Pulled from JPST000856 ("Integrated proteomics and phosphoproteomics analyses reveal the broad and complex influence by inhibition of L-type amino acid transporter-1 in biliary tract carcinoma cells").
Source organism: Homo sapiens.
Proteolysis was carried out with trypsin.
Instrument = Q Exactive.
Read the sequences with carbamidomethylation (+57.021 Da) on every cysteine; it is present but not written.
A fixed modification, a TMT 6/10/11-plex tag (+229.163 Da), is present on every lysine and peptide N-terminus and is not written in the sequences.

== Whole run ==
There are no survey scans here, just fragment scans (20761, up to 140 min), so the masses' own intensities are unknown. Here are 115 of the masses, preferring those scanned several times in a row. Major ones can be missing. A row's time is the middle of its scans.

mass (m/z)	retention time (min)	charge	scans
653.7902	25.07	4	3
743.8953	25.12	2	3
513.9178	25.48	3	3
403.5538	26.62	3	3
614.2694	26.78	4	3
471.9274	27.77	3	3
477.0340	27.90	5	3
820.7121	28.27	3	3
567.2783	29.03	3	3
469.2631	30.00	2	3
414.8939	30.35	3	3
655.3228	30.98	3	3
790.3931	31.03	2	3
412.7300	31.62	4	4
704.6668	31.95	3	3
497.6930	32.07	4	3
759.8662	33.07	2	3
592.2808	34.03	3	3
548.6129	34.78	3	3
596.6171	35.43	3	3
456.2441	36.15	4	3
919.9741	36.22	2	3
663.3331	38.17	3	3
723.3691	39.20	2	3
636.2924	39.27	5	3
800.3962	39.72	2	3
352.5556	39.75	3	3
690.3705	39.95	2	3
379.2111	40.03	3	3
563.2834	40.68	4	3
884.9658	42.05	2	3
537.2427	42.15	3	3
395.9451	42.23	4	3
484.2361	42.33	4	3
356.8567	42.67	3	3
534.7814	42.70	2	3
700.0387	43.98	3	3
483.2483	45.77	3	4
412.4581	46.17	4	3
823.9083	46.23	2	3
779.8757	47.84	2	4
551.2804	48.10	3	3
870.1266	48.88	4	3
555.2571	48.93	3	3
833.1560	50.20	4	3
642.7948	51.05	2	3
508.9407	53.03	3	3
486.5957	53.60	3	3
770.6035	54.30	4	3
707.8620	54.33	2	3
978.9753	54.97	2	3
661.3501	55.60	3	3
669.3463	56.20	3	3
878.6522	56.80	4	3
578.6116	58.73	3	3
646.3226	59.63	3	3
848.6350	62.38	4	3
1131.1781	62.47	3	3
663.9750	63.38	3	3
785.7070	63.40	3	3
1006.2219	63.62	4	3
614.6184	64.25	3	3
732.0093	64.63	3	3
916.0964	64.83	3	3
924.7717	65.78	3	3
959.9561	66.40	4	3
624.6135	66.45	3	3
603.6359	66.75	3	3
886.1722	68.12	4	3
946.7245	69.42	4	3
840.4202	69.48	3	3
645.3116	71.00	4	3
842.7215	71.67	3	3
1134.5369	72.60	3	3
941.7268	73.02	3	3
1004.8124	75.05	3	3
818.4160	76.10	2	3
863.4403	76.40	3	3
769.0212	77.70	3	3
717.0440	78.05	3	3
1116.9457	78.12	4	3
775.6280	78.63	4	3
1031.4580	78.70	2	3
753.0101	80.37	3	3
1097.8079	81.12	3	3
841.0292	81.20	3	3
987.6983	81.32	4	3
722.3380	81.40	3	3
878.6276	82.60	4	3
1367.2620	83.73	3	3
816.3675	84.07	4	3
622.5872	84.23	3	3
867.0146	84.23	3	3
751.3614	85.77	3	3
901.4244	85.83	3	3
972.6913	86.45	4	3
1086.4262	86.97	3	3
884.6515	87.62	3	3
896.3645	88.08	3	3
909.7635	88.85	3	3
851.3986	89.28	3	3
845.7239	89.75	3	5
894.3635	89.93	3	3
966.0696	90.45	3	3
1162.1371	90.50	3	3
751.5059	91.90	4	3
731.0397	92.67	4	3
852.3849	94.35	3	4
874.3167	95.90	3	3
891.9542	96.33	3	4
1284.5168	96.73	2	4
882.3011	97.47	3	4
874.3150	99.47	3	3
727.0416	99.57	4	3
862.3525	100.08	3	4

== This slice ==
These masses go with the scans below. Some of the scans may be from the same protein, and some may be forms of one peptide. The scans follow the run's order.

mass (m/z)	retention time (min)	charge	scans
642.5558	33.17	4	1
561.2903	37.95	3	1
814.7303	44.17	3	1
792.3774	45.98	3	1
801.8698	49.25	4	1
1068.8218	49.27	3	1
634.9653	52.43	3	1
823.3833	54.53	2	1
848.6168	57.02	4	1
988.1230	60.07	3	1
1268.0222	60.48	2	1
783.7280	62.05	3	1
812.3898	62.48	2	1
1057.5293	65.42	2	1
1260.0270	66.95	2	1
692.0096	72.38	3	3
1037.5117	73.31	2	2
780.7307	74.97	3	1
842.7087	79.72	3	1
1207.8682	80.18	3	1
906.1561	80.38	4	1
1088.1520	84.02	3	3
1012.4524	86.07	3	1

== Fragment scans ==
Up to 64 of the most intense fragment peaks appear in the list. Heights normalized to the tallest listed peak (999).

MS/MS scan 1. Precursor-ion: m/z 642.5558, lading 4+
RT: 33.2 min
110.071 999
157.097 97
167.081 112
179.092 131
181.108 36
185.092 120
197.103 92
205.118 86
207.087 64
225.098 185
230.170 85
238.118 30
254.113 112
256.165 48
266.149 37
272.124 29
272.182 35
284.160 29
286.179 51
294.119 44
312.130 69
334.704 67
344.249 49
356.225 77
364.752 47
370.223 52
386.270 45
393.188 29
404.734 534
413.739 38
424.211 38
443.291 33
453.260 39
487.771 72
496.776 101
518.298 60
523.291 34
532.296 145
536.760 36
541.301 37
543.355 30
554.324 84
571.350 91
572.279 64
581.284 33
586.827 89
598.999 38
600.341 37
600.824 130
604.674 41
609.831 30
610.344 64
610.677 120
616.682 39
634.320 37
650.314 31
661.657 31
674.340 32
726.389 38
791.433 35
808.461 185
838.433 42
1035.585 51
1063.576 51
Top candidate: RGQPAS[Phospho]PSAHM[Oxidation]VSHSHSPSVVS - very strong, 98%
Source protein: Transcription cofactor vestigial-like protein 4 (VGLL4, Q14135)
Assignments:
  110.071 H immonium
  157.097 internal PS-28
  167.081 internal PS-18
  185.092 internal PS
  197.103 internal SH-28
  205.118 y2
  207.087 internal SH-18
  225.098 internal SH
  230.170 tag ion
  254.113 internal SPS-18
  266.149 internal PSV-18
  272.124 internal SPS
  284.160 internal PSV
  286.179 b3(2+)
  294.119 internal SHS-18
  312.130 internal SHS
  334.704 b4(2+)
  370.223 b5(2+)
  386.270 b1
  393.188 internal PSAH
  404.734 b6-98(2+)
  443.291 b2
  453.260 b7-98(2+)
  496.776 b8-98(2+)
  532.296 b9-98(2+)
  536.760 b8-18(2+)
  543.355 a3
  554.324 b3-17
  571.350 b3
  572.279 b9-18(2+)
  581.284 b9(2+)
  600.824 b10-98(2+)
  674.340 b11-98(2+)
  808.461 b6-98
  1063.576 b9-98

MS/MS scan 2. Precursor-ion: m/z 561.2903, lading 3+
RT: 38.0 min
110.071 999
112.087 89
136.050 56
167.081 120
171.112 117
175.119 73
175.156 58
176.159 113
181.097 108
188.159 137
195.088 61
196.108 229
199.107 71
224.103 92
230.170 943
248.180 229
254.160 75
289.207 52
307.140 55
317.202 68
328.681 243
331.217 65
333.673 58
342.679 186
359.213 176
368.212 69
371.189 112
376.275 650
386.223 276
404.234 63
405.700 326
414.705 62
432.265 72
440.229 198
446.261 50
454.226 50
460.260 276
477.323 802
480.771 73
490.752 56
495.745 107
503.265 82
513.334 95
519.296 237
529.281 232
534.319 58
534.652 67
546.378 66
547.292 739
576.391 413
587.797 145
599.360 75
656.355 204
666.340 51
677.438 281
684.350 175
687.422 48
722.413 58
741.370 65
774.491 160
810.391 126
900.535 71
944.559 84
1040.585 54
Top candidate: ETSHGS[Phospho]PTVTK - very strong, 99%
Source protein: Nuclear receptor coactivator 7 (NCOA7, Q8NI08)
Assignments:
  110.071 H immonium
  171.112 internal PT-28
  181.097 internal PT-18
  195.088 internal HG
  199.107 internal PT
  230.170 tag ion
  331.217 a1
  333.673 b4-18(2+)
  342.679 b4(2+)
  359.213 b1
  371.189 b5(2+)
  376.275 y1
  405.700 b6-98(2+)
  432.265 a2
  454.226 b7-98(2+)
  460.260 b2
  477.323 y2
  490.752 y7-18(2+)
  519.296 a3
  529.281 b3-18
  547.292 b3
  576.391 y3
  656.355 a4
  666.340 b4-18
  677.438 y4
  684.350 b4
  741.370 b5
  774.491 y5
  810.391 b6-98
  900.535 y7-98

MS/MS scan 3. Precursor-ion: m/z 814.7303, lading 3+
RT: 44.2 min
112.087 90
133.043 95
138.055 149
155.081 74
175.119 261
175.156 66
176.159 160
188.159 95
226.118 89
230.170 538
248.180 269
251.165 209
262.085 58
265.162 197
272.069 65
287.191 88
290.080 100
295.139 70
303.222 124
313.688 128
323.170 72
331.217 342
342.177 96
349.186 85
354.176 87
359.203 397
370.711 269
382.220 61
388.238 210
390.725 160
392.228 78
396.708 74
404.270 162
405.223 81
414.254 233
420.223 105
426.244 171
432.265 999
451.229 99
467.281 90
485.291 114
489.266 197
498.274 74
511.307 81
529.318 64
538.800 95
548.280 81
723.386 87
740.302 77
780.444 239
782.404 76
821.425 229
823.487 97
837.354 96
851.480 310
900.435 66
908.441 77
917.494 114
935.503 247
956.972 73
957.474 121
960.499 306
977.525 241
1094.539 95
Top candidate: TTPPPGAQCEVPAS[Phospho]PQRPSR - very strong, 99%
Source protein: Polyadenylate-binding protein-interacting protein 1 (PAIP1, Q9H074)
Assignments:
  112.087 R-17 immonium
  133.043 C(cam) immonium
  155.081 internal PG
  175.119 y1
  226.118 internal PQ
  230.170 tag ion
  262.085 internal CE-28
  272.069 internal CE-18
  290.080 internal CE
  303.222 a1
  323.170 internal PPGA
  331.217 b1
  342.177 y3-17
  349.186 internal PPPG
  354.176 internal PGAQ
  359.203 y3
  370.711 y6(2+)
  382.220 internal PQR
  404.270 a2
  405.223 y7-98(2+)
  414.254 b2-18
  420.223 internal PPPGA
  432.265 b2
  451.229 internal PPGAQ
  489.266 y9-98(2+)
  498.274 y4-17
  511.307 b3-18
  529.318 b3
  538.800 y10-98(2+)
  548.280 internal PPPGAQ
  723.386 y6-17
  780.444 b6
  823.487 a7
  851.480 b7
  908.441 y17-98(2+)
  956.972 y18-98(2+)
  957.474 y18-98(2+) isotope
  977.525 y9-98

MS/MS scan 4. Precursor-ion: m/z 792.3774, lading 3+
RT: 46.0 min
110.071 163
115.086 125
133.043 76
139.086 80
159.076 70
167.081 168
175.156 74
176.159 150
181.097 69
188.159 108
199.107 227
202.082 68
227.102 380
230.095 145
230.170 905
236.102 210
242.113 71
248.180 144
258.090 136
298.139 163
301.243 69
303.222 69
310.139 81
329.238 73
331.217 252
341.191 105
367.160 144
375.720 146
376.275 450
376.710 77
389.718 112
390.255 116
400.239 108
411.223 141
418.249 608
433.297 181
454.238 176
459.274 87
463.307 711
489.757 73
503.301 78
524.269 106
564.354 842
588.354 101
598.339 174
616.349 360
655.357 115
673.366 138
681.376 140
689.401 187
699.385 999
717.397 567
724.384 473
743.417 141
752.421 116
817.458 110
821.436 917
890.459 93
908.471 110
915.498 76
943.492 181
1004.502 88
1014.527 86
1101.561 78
Top candidate: TSPTTPEASATNS[Phospho]PCTSK - weak, 60% / TSPTTPEASAT[Phospho]NSPCTSK - very weak, 30% / TSPTTPEAS[Phospho]ATNSPCTSK - very weak, 10%
Positional isomers that this scan does not fully resolve.
Source protein: Chromodomain-helicase-DNA-binding protein 3 (CHD3, Q12873)
Assignments (best match):
  133.043 C(cam) immonium
  159.076 internal AS
  181.097 internal PT-18
  199.107 internal PT
  227.102 internal PE
  230.095 internal PC-28
  230.170 tag ion
  258.090 internal PC
  298.139 internal PEA
  303.222 a1
  331.217 b1
  376.275 y1
  390.255 a2
  400.239 b2-18
  411.223 y5(2+)
  418.249 b2
  463.307 y2
  564.354 y3
  588.354 a4
  598.339 b4-18
  616.349 b4
  689.401 a5
  699.385 b5-18
  717.397 b5
  724.384 y4
  821.436 y5
  890.459 y6-98
  915.498 a7
  943.492 b7
  1004.502 y7-98
  1014.527 b8
  1101.561 b9

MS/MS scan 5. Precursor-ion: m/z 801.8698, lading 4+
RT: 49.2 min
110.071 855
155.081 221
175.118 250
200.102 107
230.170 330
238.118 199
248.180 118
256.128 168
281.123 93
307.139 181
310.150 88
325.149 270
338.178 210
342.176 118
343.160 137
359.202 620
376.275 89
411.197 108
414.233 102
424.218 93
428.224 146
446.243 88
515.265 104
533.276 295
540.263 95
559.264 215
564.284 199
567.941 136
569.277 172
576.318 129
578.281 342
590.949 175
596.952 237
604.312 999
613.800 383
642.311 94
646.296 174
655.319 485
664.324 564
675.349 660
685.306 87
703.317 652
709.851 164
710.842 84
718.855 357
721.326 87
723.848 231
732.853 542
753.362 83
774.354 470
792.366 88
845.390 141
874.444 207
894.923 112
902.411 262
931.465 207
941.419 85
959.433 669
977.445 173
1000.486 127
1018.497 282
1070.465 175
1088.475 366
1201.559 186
Top candidate: ESSAAQAGSHATHPGTSVLEGGAAGSMS[Phospho]PSR - very strong, 99%
Source protein: NHS-like protein 1 (NHSL1, Q5SYE7)
Assignments:
  110.071 H immonium
  155.081 internal PG
  175.118 y1
  200.102 internal AQ
  230.170 tag ion
  238.118 internal PGT-18
  256.128 internal PGT
  310.150 internal HAT
  342.176 y3-17
  343.160 internal PGTS
  359.202 y3
  428.224 y4-98
  446.243 b2
  515.265 b3-18
  533.276 b3
  540.263 b15(3+)
  559.264 y5-98
  569.277 b10-18(2+)
  576.318 a4
  578.281 b10(2+)
  604.312 b4
  613.800 b11(2+)
  646.296 y6-98
  655.319 b12-18(2+)
  664.324 b12(2+)
  675.349 b5
  703.317 y7-98
  723.848 b13-18(2+)
  732.853 b13(2+)
  774.354 y8-98
  845.390 y9-98
  874.444 b7
  894.923 b17-18(2+)
  902.411 y10-98
  931.465 b8
  959.433 y11-98
  1000.486 b9-18
  1018.497 b9
  1088.475 y12-98
  1201.559 y13-98

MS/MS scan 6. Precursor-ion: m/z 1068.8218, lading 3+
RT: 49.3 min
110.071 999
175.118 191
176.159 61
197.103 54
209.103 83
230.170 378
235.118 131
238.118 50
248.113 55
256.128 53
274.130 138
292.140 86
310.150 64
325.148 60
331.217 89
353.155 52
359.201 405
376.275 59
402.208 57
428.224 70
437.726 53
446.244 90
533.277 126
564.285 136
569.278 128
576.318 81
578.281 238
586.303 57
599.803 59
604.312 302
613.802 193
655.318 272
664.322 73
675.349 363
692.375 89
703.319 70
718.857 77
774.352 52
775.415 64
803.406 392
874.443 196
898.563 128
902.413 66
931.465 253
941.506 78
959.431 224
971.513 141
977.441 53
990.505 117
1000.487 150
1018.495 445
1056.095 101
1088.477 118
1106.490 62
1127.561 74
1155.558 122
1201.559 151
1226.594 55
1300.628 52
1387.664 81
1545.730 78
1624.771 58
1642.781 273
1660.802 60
Same neutral mass as scan 5, in a different charge state and at about the same time. Shared peaks include that scan's b7, b8, b9, b10(2+), b11(2+), b12(2+), y1 and y3.
Top candidate: ESSAAQAGSHATHPGTSVLEGGAAGSMS[Phospho]PSR - strong, 95%
Source protein: NHS-like protein 1 (NHSL1, Q5SYE7)
Assignments:
  110.071 H immonium
  175.118 y1
  209.103 internal HA
  230.170 tag ion
  235.118 internal HP
  238.118 internal PGT-18
  256.128 internal PGT
  292.140 internal HPG
  310.150 internal HAT
  331.217 a1
  353.155 internal AGSH
  359.201 y3
  428.224 y4-98
  446.244 b2
  533.277 b3
  569.278 b10-18(2+)
  576.318 a4
  578.281 b10(2+)
  586.303 b4-18
  604.312 b4
  613.802 b11(2+)
  655.318 b12-18(2+)
  664.322 b12(2+)
  675.349 b5
  703.319 y7-98
  774.352 y8-98
  775.415 a6
  803.406 b6
  874.443 b7
  902.413 y10-98
  931.465 b8
  959.431 y11-98
  990.505 a9
  1000.487 b9-18
  1018.495 b9
  1088.477 y12-98
  1127.561 a10
  1155.558 b10
  1201.559 y13-98
  1226.594 b11
  1300.628 y14-98
  1387.664 y15-98
  1545.730 y17-98
  1642.781 y18-98

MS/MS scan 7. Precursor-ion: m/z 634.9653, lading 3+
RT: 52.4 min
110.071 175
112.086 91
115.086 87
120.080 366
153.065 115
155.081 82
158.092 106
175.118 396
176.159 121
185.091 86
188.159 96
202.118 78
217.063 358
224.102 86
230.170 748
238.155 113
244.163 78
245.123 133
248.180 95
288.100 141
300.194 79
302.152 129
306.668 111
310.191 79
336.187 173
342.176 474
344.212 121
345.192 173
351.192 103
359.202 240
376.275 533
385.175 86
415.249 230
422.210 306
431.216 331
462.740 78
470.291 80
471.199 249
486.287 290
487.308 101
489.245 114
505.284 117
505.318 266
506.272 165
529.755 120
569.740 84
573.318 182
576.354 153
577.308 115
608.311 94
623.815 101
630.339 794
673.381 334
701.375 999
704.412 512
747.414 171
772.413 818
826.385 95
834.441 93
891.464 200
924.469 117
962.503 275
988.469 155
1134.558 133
Top candidate: unassigned

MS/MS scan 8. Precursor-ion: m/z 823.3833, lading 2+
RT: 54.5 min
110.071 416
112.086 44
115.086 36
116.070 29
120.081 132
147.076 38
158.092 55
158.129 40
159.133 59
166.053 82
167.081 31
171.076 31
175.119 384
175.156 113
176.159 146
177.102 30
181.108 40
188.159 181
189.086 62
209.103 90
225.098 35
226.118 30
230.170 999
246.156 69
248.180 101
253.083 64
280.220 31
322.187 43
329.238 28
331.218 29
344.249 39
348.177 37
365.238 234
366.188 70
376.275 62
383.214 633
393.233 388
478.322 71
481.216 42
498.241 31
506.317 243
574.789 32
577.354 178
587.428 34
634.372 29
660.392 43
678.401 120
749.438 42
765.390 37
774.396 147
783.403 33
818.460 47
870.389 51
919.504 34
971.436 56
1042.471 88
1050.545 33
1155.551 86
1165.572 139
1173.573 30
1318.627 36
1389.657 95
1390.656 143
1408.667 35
Top candidate: YLATAS[Phospho]TMDHAR - strong, 85% / YLATAST[Phospho]MDHAR - very weak, 15%
Positional isomers that this scan does not fully resolve.
Source protein: Myelin basic protein (MBP, P02686)
Assignments (best match):
  110.071 H immonium
  112.086 R-17 immonium
  158.092 y1-17
  175.119 y1
  181.108 internal HA-28
  209.103 internal HA
  230.170 tag ion
  246.156 y2
  365.238 a1
  366.188 y3-17
  383.214 y3
  393.233 b1
  478.322 a2
  481.216 y4-17
  498.241 y4
  506.317 b2
  577.354 b3
  660.392 b4-18
  678.401 b4
  749.438 b5
  774.396 p-98(2+)
  818.460 b6-98
  870.389 y8-98
  919.504 b7-98
  971.436 y9-98
  1042.471 y10-98
  1050.545 b8-98
  1155.551 y11-98
  1165.572 b9-98

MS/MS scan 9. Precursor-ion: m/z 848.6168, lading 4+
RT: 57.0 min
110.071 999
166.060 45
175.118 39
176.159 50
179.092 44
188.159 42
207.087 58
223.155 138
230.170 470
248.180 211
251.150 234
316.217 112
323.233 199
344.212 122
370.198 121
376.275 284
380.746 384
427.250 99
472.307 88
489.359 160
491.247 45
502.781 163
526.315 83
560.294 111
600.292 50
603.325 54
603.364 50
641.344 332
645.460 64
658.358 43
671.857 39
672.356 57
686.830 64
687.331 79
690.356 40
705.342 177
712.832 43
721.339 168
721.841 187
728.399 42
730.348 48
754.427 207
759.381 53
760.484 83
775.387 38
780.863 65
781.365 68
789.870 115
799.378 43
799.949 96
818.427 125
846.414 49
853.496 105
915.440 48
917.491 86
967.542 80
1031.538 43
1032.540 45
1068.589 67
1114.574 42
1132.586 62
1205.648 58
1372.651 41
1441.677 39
Top candidate: NM[Oxidation]VDLVNTHHLHS[Phospho]S[Phospho]S[Phospho]DDEDDRLK - moderate, 80%
Source protein: Serine/threonine-protein phosphatase 6 regulatory subunit 1 (PPP6R1, Q9UPN7), if the peptide is right
Assignments:
  110.071 H immonium
  223.155 internal HL-28
  230.170 tag ion
  251.150 internal HL
  316.217 a1
  323.233 y3(2+)
  344.212 b1
  376.275 y1
  380.746 y4(2+)
  427.250 b2-64
  489.359 y2
  491.247 b2
  502.781 y6(2+)
  526.315 b3-64
  560.294 y7(2+)
  641.344 b4-64
  645.460 y3
  687.331 b4-18
  705.342 b4
  754.427 b5-64
  760.484 y4
  818.427 b5
  853.496 b6-64
  917.491 b6
  967.542 b7-64
  1031.538 b7
  1032.540 b7 isotope
  1068.589 b8-64
  1114.574 b8-18
  1132.586 b8
  1205.648 b9-64

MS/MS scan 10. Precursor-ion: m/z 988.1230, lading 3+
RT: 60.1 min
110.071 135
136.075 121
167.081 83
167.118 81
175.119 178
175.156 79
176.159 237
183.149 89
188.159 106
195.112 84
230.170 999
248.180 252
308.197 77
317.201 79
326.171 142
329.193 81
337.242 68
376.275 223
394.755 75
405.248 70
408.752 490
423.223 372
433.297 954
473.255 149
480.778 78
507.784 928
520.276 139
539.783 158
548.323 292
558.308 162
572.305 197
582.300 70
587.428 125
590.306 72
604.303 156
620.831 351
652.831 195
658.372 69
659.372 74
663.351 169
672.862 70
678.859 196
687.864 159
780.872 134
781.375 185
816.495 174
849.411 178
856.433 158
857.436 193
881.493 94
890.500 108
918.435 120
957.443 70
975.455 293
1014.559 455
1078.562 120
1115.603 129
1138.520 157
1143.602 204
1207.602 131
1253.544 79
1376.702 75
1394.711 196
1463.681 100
Top candidate: KNDM[Oxidation]DEPPPLDYGS[Phospho]GEDDGK - very strong, 99%
Source protein: Chromodomain-helicase-DNA-binding protein 3 (CHD3, Q12873)
Assignments:
  136.075 Y immonium
  230.170 tag ion
  308.197 internal PPL
  326.171 internal PLD
  376.275 y1
  405.248 internal PPPL
  408.752 b3(2+)
  423.223 internal PPLD
  433.297 y2
  520.276 internal PPPLD
  539.783 b5(2+)
  548.323 y3
  587.428 b1
  604.303 b6(2+)
  652.831 b7(2+)
  663.351 y4
  780.872 y13-98(2+)
  781.375 y13-98(2+) isotope
  816.495 b3
  849.411 y6
  918.435 y7-98
  975.455 y8-98
  1014.559 b5-64
  1078.562 b5
  1138.520 y9-98
  1143.602 b6-64
  1207.602 b6
  1253.544 y10-98
  1463.681 y12-98

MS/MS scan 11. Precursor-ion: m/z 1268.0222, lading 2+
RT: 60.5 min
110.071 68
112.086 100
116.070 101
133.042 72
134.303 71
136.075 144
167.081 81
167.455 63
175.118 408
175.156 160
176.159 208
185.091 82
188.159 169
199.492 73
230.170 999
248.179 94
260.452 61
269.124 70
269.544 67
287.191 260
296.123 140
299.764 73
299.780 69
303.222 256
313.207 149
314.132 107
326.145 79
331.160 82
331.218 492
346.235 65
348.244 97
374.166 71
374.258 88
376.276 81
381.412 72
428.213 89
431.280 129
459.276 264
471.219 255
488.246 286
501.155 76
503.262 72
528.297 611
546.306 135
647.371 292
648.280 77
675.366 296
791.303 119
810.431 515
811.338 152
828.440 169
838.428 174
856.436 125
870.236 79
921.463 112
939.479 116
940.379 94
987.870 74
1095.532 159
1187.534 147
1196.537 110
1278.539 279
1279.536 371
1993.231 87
Top candidate: TQSFYM[Oxidation]SS[Phospho]PGPSEYCPSER - moderate, 70% / TQSFYM[Oxidation]S[Phospho]SPGPSEYCPSER - very weak, 20% / TQS[Phospho]FYM[Oxidation]SSPGPSEYCPSER - very weak, 5%
Positional isomers that this scan does not fully resolve.
Source protein: Protein spire homolog 1 (SPIRE1, Q08AE8)
Assignments (best match):
  112.086 R-17 immonium
  133.042 C(cam) immonium
  136.075 Y immonium
  175.118 y1
  230.170 tag ion
  296.123 internal PSE-18
  303.222 a1
  314.132 internal PSE
  331.218 b1
  374.166 y3-17
  431.280 a2
  459.276 b2
  471.219 y4-17
  488.246 y4
  528.297 b3-18
  546.306 b3
  648.280 y5
  675.366 b4-18
  811.338 y6
  828.440 a5
  838.428 b5-18
  856.436 b5
  939.479 b6-64
  940.379 y7
  1278.539 y11
  1279.536 y11 isotope

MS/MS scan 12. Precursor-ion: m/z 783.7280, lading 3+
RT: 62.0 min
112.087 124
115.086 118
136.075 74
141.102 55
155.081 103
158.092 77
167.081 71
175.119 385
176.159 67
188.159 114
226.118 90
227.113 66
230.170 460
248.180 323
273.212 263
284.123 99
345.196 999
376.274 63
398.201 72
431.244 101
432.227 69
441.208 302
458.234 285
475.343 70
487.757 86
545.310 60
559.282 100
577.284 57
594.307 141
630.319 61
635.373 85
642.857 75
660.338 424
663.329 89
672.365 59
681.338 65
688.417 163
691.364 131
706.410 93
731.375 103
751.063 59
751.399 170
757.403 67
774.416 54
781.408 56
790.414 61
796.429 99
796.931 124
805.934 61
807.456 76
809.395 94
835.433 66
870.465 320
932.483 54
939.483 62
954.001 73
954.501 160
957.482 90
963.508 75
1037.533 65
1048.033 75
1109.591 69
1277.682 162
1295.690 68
Top candidate: N[Deamidated]S[Phospho]LDASRPAGLSPTLTPGER - weak, 60% / NSLDASRPAGLS[Phospho]PTLTPGER isolated at M+1 - very weak, 25% / NSLDAS[Phospho]RPAGLSPTLTPGER isolated at M+1 - very weak, 5%
Source protein: Transcription cofactor vestigial-like protein 4 (VGLL4, Q14135)
Assignments (best match):
  112.087 R-17 immonium
  155.081 internal PG
  158.092 y1-17
  175.119 y1
  226.118 internal PAG
  230.170 tag ion
  284.123 internal PGE
  345.196 b1
  441.208 y4-17
  458.234 y4
  559.282 y5
  672.365 y6
  691.364 b12-98(2+)
  751.063 p-98(3+)
  790.414 b14-98(2+)
  796.429 y16-18(2+)
  796.931 y16-18(2+) isotope
  870.465 y8
  939.483 y9-18
  954.001 y19-98(2+)
  954.501 y19-98(2+) isotope
  1109.591 y11-18
  1277.682 y13-18
  1295.690 y13

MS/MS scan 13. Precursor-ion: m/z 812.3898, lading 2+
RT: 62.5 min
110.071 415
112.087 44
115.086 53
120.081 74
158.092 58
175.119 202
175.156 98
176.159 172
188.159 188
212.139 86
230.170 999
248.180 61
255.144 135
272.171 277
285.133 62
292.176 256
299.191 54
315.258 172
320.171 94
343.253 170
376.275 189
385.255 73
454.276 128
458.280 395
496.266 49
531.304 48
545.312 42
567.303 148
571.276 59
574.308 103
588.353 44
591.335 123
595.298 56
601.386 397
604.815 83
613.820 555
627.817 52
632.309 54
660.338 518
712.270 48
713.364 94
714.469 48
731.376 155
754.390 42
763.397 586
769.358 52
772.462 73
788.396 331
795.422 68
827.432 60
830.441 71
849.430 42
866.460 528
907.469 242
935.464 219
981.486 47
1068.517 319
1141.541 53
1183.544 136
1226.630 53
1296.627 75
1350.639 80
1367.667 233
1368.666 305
Top candidate: LDSDAGFHS[Phospho]LPR - very strong, 99%
Source protein: NHS-like protein 1 (NHSL1, Q5SYE7)
Assignments:
  110.071 H immonium
  112.087 R-17 immonium
  120.081 F immonium
  158.092 y1-17
  175.119 y1
  230.170 tag ion
  255.144 y2-17
  272.171 y2
  285.133 internal FH
  315.258 a1
  343.253 b1
  385.255 y3
  454.276 y4-98
  458.280 b2
  545.312 b3
  571.276 b9-98(2+)
  591.335 y5-98
  627.817 b10-98(2+)
  660.338 b4
  713.364 b5-18
  731.376 b5
  763.397 p-98(2+)
  788.396 b6
  795.422 y7-98
  866.460 y8-98
  907.469 a7
  935.464 b7
  981.486 y9-98
  1068.517 y10-98
  1141.541 b9-98
  1183.544 y11-98

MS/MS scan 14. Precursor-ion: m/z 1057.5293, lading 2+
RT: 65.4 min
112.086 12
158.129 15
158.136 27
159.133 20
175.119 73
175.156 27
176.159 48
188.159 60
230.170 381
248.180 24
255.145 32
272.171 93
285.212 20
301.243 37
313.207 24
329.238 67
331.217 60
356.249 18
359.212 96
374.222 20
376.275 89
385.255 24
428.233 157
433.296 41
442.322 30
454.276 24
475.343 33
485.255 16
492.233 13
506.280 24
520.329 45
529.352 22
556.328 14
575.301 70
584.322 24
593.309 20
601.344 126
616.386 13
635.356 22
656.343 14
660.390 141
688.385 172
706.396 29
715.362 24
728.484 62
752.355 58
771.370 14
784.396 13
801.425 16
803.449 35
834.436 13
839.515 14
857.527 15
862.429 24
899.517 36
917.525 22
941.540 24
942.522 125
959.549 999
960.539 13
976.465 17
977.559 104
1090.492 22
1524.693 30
Top candidate: VLSST[Phospho]SEEDEPGVVK - weak, 55% / VLSSTS[Phospho]EEDEPGVVK - very weak, 30%
Positional isomers that this scan does not fully resolve.
Source protein: Nuclear receptor coactivator 7 (NCOA7, Q8NI08)
Assignments (best match):
  230.170 tag ion
  301.243 a1
  329.238 b1
  376.275 y1
  442.322 b2
  475.343 y2
  529.352 b3
  616.386 b4
  728.484 y5
  839.515 y6-18
  857.527 y6

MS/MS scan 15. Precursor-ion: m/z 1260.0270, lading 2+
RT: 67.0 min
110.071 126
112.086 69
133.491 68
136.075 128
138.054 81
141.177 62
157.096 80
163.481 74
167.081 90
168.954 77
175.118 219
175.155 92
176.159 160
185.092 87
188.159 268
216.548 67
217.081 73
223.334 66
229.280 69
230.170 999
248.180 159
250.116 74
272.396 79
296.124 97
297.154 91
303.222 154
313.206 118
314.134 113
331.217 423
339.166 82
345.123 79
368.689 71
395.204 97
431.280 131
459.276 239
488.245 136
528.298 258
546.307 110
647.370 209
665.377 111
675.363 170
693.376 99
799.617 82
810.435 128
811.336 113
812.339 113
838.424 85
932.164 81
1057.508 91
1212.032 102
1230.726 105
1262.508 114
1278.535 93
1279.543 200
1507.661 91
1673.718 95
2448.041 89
Top candidate: TQSFYMSS[Phospho]PGPSEYCPSER - weak, 55% / TQSFYMS[Phospho]SPGPSEYCPSER - very weak, 20% / TQS[Phospho]FYMSSPGPSEYCPSER - very weak, 5%
Positional isomers that this scan does not fully resolve.
Source protein: Protein spire homolog 1 (SPIRE1, Q08AE8)
Assignments (best match):
  112.086 R-17 immonium
  136.075 Y immonium
  175.118 y1
  230.170 tag ion
  296.124 internal PSE-18
  303.222 a1
  314.134 internal PSE
  331.217 b1
  339.166 internal PGPS
  345.123 internal CPS
  431.280 a2
  459.276 b2
  488.245 y4
  528.298 b3-18
  546.307 b3
  665.377 a4
  675.363 b4-18
  693.376 b4
  811.336 y6
  812.339 y6 isotope
  838.424 b5-18
  1278.535 y11

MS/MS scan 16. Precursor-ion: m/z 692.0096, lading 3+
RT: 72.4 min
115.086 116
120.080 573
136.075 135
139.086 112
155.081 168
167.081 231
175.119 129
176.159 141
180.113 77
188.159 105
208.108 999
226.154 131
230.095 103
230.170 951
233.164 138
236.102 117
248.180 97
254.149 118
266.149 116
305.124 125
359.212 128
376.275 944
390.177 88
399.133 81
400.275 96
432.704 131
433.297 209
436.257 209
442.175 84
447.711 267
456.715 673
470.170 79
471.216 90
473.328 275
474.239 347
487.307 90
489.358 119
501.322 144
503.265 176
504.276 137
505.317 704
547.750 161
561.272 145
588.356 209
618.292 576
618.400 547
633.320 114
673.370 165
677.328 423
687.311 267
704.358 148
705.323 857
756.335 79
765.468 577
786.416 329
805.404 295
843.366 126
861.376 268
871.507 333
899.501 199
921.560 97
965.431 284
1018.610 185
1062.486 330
Top candidate: EDSGSSS[Phospho]PPGVFLEK - strong, 85% / EDSGSS[Phospho]SPPGVFLEK - very weak, 10%
Positional isomers that this scan does not fully resolve.
Source protein: Rho GTPase-activating protein 39 (ARHGAP39, Q9C0H5)
Assignments (best match):
  120.080 F immonium
  230.170 tag ion
  254.149 internal PGV
  359.212 b1
  376.275 y1
  474.239 b2
  487.307 y2-18
  505.317 y2
  561.272 b3
  618.292 b4
  618.400 y3
  633.320 y9-17(2+)
  677.328 a5
  687.311 b5-18
  705.323 b5
  765.468 y4
  861.376 b7-98
  921.560 y6
  1018.610 y7

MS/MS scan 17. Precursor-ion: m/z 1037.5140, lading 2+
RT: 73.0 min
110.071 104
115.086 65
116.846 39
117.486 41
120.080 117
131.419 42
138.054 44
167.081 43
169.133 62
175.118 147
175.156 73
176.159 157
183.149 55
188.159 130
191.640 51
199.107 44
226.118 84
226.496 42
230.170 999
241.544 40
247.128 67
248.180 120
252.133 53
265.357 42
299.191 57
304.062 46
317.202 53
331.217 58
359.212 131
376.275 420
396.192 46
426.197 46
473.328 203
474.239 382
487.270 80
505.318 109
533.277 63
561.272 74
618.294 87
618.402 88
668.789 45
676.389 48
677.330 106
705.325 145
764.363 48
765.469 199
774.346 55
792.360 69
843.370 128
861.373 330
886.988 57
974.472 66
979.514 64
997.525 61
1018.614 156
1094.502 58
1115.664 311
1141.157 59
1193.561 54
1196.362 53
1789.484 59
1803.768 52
Same neutral mass as scan 16, in a different charge state. Shared peaks include scan 16's b3, b4, b5, y1, y2, y3, y4 and y7.
Top candidate: EDSGSSS[Phospho]PPGVFLEK - strong, 95%
Source protein: Rho GTPase-activating protein 39 (ARHGAP39, Q9C0H5)
Assignments:
  120.080 F immonium
  230.170 tag ion
  252.133 internal PPG
  331.217 a1
  359.212 b1
  376.275 y1
  474.239 b2
  505.318 y2
  533.277 a3
  561.272 b3
  618.294 b4
  618.402 y3
  677.330 a5
  705.325 b5
  764.363 a6
  765.469 y4
  774.346 b6-18
  792.360 b6
  861.373 b7-98
  1018.614 y7
  1115.664 y8

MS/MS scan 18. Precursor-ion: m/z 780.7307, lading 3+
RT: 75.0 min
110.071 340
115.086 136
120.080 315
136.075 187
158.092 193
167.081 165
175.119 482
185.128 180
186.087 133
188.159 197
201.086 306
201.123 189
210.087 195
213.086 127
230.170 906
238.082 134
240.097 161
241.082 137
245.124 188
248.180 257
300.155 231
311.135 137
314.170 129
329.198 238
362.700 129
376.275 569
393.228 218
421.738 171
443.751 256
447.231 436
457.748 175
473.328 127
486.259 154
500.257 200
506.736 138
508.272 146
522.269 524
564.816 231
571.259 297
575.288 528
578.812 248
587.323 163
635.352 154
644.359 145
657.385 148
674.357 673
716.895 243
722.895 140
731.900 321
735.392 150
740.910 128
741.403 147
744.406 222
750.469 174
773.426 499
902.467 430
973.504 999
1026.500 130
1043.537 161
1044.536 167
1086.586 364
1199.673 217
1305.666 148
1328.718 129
Top candidate: T[Phospho]RTSQEELLAEVVQGQSR - weak, 45% / TRTS[Phospho]QEELLAEVVQGQSR - weak, 40% / TRT[Phospho]SQEELLAEVVQGQSR - very weak, 15%
Positional isomers that this scan does not fully resolve.
Source protein: Zinc finger CCCH domain-containing protein 14 (ZC3H14, Q6PJT7)
Assignments (best match):
  158.092 y1-17
  175.119 y1
  185.128 internal LA
  186.087 internal QG
  201.086 internal AE
  230.170 tag ion
  245.124 y2-17
  300.155 internal AEV
  314.170 internal LAE
  329.198 b4-98(2+)
  393.228 b5-98(2+)
  447.231 y4
  457.748 b6-98(2+)
  506.736 b6(2+)
  522.269 b7-98(2+)
  571.259 b7(2+)
  575.288 y5
  578.812 b8-98(2+)
  635.352 b9-98(2+)
  657.385 b4-98
  674.357 y6
  735.392 b11-98(2+)
  773.426 y7
  902.467 y8
  973.504 y9
  1043.537 b7-98
  1044.536 b7-98 isotope
  1086.586 y10
  1199.673 y11
  1328.718 y12

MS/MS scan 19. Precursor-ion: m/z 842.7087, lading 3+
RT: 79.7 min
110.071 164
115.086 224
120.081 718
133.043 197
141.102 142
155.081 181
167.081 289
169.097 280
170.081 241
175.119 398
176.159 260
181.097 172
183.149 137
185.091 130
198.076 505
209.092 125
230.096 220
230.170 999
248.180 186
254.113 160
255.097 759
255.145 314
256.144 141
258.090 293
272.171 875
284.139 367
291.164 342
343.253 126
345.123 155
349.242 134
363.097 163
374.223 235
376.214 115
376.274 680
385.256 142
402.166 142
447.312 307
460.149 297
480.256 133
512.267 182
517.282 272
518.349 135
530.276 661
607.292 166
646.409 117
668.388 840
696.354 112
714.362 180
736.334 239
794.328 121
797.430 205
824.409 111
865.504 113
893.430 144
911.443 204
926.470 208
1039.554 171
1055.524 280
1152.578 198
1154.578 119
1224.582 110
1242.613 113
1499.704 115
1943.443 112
Top candidate: SGSS[Phospho]PSQSPCSDLEEPWLPR isolated at M+1 - moderate, 70% / SGS[Phospho]SPSQSPCSDLEEPWLPR isolated at M+1 - very weak, 15% / SGSS[Phospho]PSQ[Deamidated]SPCSDLEEPWLPR - very weak, 5%
Source protein: NHS-like protein 1 (NHSL1, Q5SYE7)
Assignments (best match):
  133.043 C(cam) immonium
  175.119 y1
  230.170 tag ion
  255.145 y2-17
  272.171 y2
  345.123 internal SPC
  363.097 internal CSD
  374.223 b2
  385.256 y3
  460.149 internal PCSD
  530.276 b4-98
  668.388 y5
  714.362 b6-98
  794.328 b6-18
  797.430 y6
  926.470 y7
  1039.554 y8
  1154.578 y9
  1224.582 y10-17

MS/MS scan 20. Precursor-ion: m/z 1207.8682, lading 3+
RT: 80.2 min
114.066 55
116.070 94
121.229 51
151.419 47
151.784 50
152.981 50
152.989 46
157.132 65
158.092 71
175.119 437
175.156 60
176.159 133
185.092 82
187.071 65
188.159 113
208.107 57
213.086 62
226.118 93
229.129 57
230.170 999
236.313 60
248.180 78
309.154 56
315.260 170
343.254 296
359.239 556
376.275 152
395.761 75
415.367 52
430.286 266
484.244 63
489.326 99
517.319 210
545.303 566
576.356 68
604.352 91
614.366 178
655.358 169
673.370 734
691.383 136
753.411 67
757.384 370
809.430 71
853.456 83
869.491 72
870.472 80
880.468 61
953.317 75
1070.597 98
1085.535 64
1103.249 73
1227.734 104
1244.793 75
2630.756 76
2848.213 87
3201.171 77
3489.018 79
Top candidate: LSSSSPGAT[Phospho]VS[Phospho]PS[Phospho]SSDAEYDKLPDADLAR - very weak, 15% / LSSSSPGAT[Phospho]VS[Phospho]PSSS[Phospho]DAEYDKLPDADLAR - very weak, 15% / LSSSSPGAT[Phospho]VS[Phospho]PSS[Phospho]SDAEYDKLPDADLAR - very weak, 15%
Positional isomers that this scan does not fully resolve.
Source protein: Nuclear receptor coactivator 7 (NCOA7, Q8NI08), if the peptide is right
Assignments (best match):
  158.092 y1-17
  175.119 y1
  185.092 internal SP
  187.071 internal DA
  213.086 internal PD
  226.118 internal PGA
  229.129 y2-17
  230.170 tag ion
  315.260 a1
  343.254 b1
  359.239 y3
  430.286 b2
  489.326 a3
  517.319 b3
  545.303 y5
  576.356 a4
  604.352 b4
  614.366 y9(2+)
  673.370 b5-18
  691.383 b5
  753.411 y11(2+)
  757.384 y7
  853.456 y13(2+)
  870.472 y8
  1227.734 y9
  2848.213 b22-17

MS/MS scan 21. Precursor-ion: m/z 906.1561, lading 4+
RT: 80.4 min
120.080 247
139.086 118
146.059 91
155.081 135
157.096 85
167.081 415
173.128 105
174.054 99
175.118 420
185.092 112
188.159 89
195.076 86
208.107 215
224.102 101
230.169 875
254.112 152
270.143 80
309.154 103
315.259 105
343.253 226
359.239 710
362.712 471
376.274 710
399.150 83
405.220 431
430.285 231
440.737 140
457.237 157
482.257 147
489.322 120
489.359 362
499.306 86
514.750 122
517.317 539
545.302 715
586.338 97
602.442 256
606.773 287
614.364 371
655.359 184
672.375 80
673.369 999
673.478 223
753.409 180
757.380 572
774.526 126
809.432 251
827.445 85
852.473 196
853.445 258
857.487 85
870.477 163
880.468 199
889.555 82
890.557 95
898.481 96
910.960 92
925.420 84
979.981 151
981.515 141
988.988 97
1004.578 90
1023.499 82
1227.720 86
Top candidate: LSSSS[Phospho]PGATVS[Phospho]PSSS[Phospho]DAEYDKLPDADLAR - very weak, 20% / LSSSS[Phospho]PGATVS[Phospho]PSS[Phospho]SDAEYDKLPDADLAR - very weak, 15% / LSSS[Phospho]SPGATVS[Phospho]PSSS[Phospho]DAEYDKLPDADLAR - very weak, 5% / LSSSS[Phospho]PGAT[Phospho]VS[Phospho]PSSSDAEYDKLPDADLAR - very weak, 5%
Positional isomers that this scan does not fully resolve.
Source protein: Nuclear receptor coactivator 7 (NCOA7, Q8NI08), if the peptide is right
Assignments (best match):
  155.081 internal PG
  157.096 internal PS-28
  167.081 internal PS-18
  175.118 y1
  185.092 internal PS
  230.169 tag ion
  315.259 a1
  343.253 b1
  359.239 y3
  399.150 internal PDAD
  430.285 b2
  457.237 y4-17
  489.322 a3
  499.306 b3-18
  517.317 b3
  545.302 y5
  586.338 b4-18
  614.364 y9(2+)
  673.369 b5-98
  753.409 y11(2+)
  757.380 y7
  827.445 b7-98
  853.445 y13(2+)
  898.481 b8-98
  910.960 y14(2+)
  925.420 b7
  988.988 y16-98(2+)
  1227.720 y9

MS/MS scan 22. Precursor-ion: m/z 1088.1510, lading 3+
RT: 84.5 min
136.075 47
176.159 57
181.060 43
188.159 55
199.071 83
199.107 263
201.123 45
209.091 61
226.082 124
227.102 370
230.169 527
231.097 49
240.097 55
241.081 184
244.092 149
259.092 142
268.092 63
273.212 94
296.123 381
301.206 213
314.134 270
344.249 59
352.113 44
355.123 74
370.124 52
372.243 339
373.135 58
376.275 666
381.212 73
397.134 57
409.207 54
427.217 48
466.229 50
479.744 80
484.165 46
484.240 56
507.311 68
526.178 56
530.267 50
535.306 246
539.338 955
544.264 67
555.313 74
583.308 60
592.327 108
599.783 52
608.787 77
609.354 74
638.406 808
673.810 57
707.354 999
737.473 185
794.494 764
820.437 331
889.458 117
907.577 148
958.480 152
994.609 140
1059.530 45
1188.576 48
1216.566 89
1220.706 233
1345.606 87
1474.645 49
Top candidate: AAYGDLS[Phospho]S[Phospho]EEEEENEPESLGVVYK - very strong, 99%
Source protein: E3 ubiquitin-protein ligase RNF113A (RNF113A, O15541)
Assignments:
  136.075 Y immonium
  199.107 internal EP-28
  201.123 internal SL
  209.091 internal EP-18
  226.082 internal EN-18
  227.102 internal EP
  230.169 tag ion
  231.097 internal EE-28
  241.081 internal EE-18
  244.092 internal EN
  259.092 internal EE
  273.212 a1
  296.123 internal PES-18
  301.206 b1
  314.134 internal PES
  344.249 a2
  355.123 internal EEN-18
  372.243 b2
  373.135 internal EEN
  376.275 y1
  427.217 internal PESL
  484.240 internal PESLG
  507.311 a3
  535.306 b3
  539.338 y2
  583.308 internal PESLGV
  592.327 b4
  638.406 y3
  707.354 b5
  737.473 y4
  794.494 y5
  820.437 b6
  889.458 b7-98
  907.577 y6
  994.609 y7
  1220.706 y9

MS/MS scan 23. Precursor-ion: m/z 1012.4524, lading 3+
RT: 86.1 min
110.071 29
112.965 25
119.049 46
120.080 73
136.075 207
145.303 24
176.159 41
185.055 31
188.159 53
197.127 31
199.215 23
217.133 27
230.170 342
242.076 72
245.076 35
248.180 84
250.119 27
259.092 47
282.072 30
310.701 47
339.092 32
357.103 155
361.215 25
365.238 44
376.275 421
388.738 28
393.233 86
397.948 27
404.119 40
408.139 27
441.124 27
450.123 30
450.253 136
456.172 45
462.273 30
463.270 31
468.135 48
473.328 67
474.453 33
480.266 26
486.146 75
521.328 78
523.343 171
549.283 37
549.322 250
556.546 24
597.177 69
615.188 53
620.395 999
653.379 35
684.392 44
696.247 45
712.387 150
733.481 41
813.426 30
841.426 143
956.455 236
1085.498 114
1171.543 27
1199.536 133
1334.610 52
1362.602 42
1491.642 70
Top candidate: YGVYEDENYEVGS[Phospho]DDEEIPFK - very strong, 99%
Source protein: E3 ubiquitin-protein ligase RNF113A (RNF113A, O15541)
Assignments:
  120.080 F immonium
  136.075 Y immonium
  230.170 tag ion
  245.076 internal ED
  259.092 internal EE
  310.701 y3(2+)
  365.238 a1
  376.275 y1
  393.233 b1
  408.139 internal YED
  450.253 b2
  521.328 a3
  523.343 y2
  549.322 b3
  620.395 y3
  684.392 a4
  712.387 b4
  733.481 y4
  841.426 b5
  956.455 b6
  1085.498 b7
  1171.543 a8
  1199.536 b8
  1334.610 a9
  1362.602 b9
  1491.642 b10

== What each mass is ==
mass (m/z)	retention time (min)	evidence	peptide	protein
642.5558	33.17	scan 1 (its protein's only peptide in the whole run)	RGQPAS[Phospho]PSAHM[Oxidation]VSHSHSPSVVS	VGLL4 (rests on one peptide)
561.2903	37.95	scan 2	ETSHGS[Phospho]PTVTK	NCOA7
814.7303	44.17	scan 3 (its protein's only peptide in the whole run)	TTPPPGAQCEVPAS[Phospho]PQRPSR	PAIP1 (rests on one peptide)
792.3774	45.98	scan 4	TSPTTPEASATNS[Phospho]PCTSK (site uncertain)	CHD3
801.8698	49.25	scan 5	ESSAAQAGSHATHPGTSVLEGGAAGSMS[Phospho]PSR	NHSL1
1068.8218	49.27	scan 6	ESSAAQAGSHATHPGTSVLEGGAAGSMS[Phospho]PSR	NHSL1
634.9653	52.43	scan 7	no label	-
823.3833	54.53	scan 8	YLATAS[Phospho]TMDHAR (site uncertain)	MBP
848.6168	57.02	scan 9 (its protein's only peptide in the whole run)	NM[Oxidation]VDLVNTHHLHS[Phospho]S[Phospho]S[Phospho]DDEDDRLK (uncertain)	PPP6R1, if the peptide is right (rests on one peptide)
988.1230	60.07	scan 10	KNDM[Oxidation]DEPPPLDYGS[Phospho]GEDDGK	CHD3
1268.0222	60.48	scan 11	TQSFYM[Oxidation]SS[Phospho]PGPSEYCPSER (site uncertain)	SPIRE1
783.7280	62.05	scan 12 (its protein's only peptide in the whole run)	N[Deamidated]S[Phospho]LDASRPAGLSPTLTPGER (modification uncertain)	VGLL4 (rests on one peptide)
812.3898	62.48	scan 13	LDSDAGFHS[Phospho]LPR	NHSL1
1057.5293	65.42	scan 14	VLSST[Phospho]SEEDEPGVVK (site uncertain)	NCOA7
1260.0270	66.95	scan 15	TQSFYMSS[Phospho]PGPSEYCPSER (site uncertain)	SPIRE1
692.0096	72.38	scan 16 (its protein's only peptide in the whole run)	EDSGSSS[Phospho]PPGVFLEK (site uncertain)	ARHGAP39 (rests on one peptide)
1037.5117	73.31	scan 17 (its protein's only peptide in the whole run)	EDSGSSS[Phospho]PPGVFLEK	ARHGAP39 (rests on one peptide)
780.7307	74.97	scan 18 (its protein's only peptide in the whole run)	T[Phospho]RTSQEELLAEVVQGQSR (site uncertain)	ZC3H14 (rests on one peptide)
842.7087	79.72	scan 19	SGSS[Phospho]PSQSPCSDLEEPWLPR isolated at M+1 (modification uncertain)	NHSL1
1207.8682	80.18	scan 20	LSSSSPGAT[Phospho]VS[Phospho]PS[Phospho]SSDAEYDKLPDADLAR (only a guess)	NCOA7, if the peptide is right
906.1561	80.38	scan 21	LSSSS[Phospho]PGATVS[Phospho]PSSS[Phospho]DAEYDKLPDADLAR (only a guess)	NCOA7, if the peptide is right
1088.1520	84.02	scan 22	AAYGDLS[Phospho]S[Phospho]EEEEENEPESLGVVYK	RNF113A
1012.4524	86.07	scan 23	YGVYEDENYEVGS[Phospho]DDEEIPFK	RNF113A

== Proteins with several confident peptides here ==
- Scans 1 and 12: 2 peptides of Transcription cofactor vestigial-like protein 4 (VGLL4, Q14135). These scans cover residues 138-157 and 269-290 of its 290 residues.
- Scans 2 and 14: 2 peptides of Nuclear receptor coactivator 7 (NCOA7, Q8NI08). These scans cover residues 206-220 and 379-389 of its 942 residues. Scans 20 and 21 may belong here too.
- Scans 4 and 10: 2 peptides of Chromodomain-helicase-DNA-binding protein 3 (CHD3, Q12873). These scans cover residues 584-603 and 1537-1554 of its 2000 residues.
- Scans 5, 6, 13 and 19: 3 peptides of NHS-like protein 1 (NHSL1, Q5SYE7). These scans cover residues 320-331, 720-739 and 1249-1279 of its 1610 residues.
- Scans 22 and 23: 2 peptides of E3 ubiquitin-protein ligase RNF113A (RNF113A, O15541). These scans cover residues 78-101 and 241-261 of its 343 residues.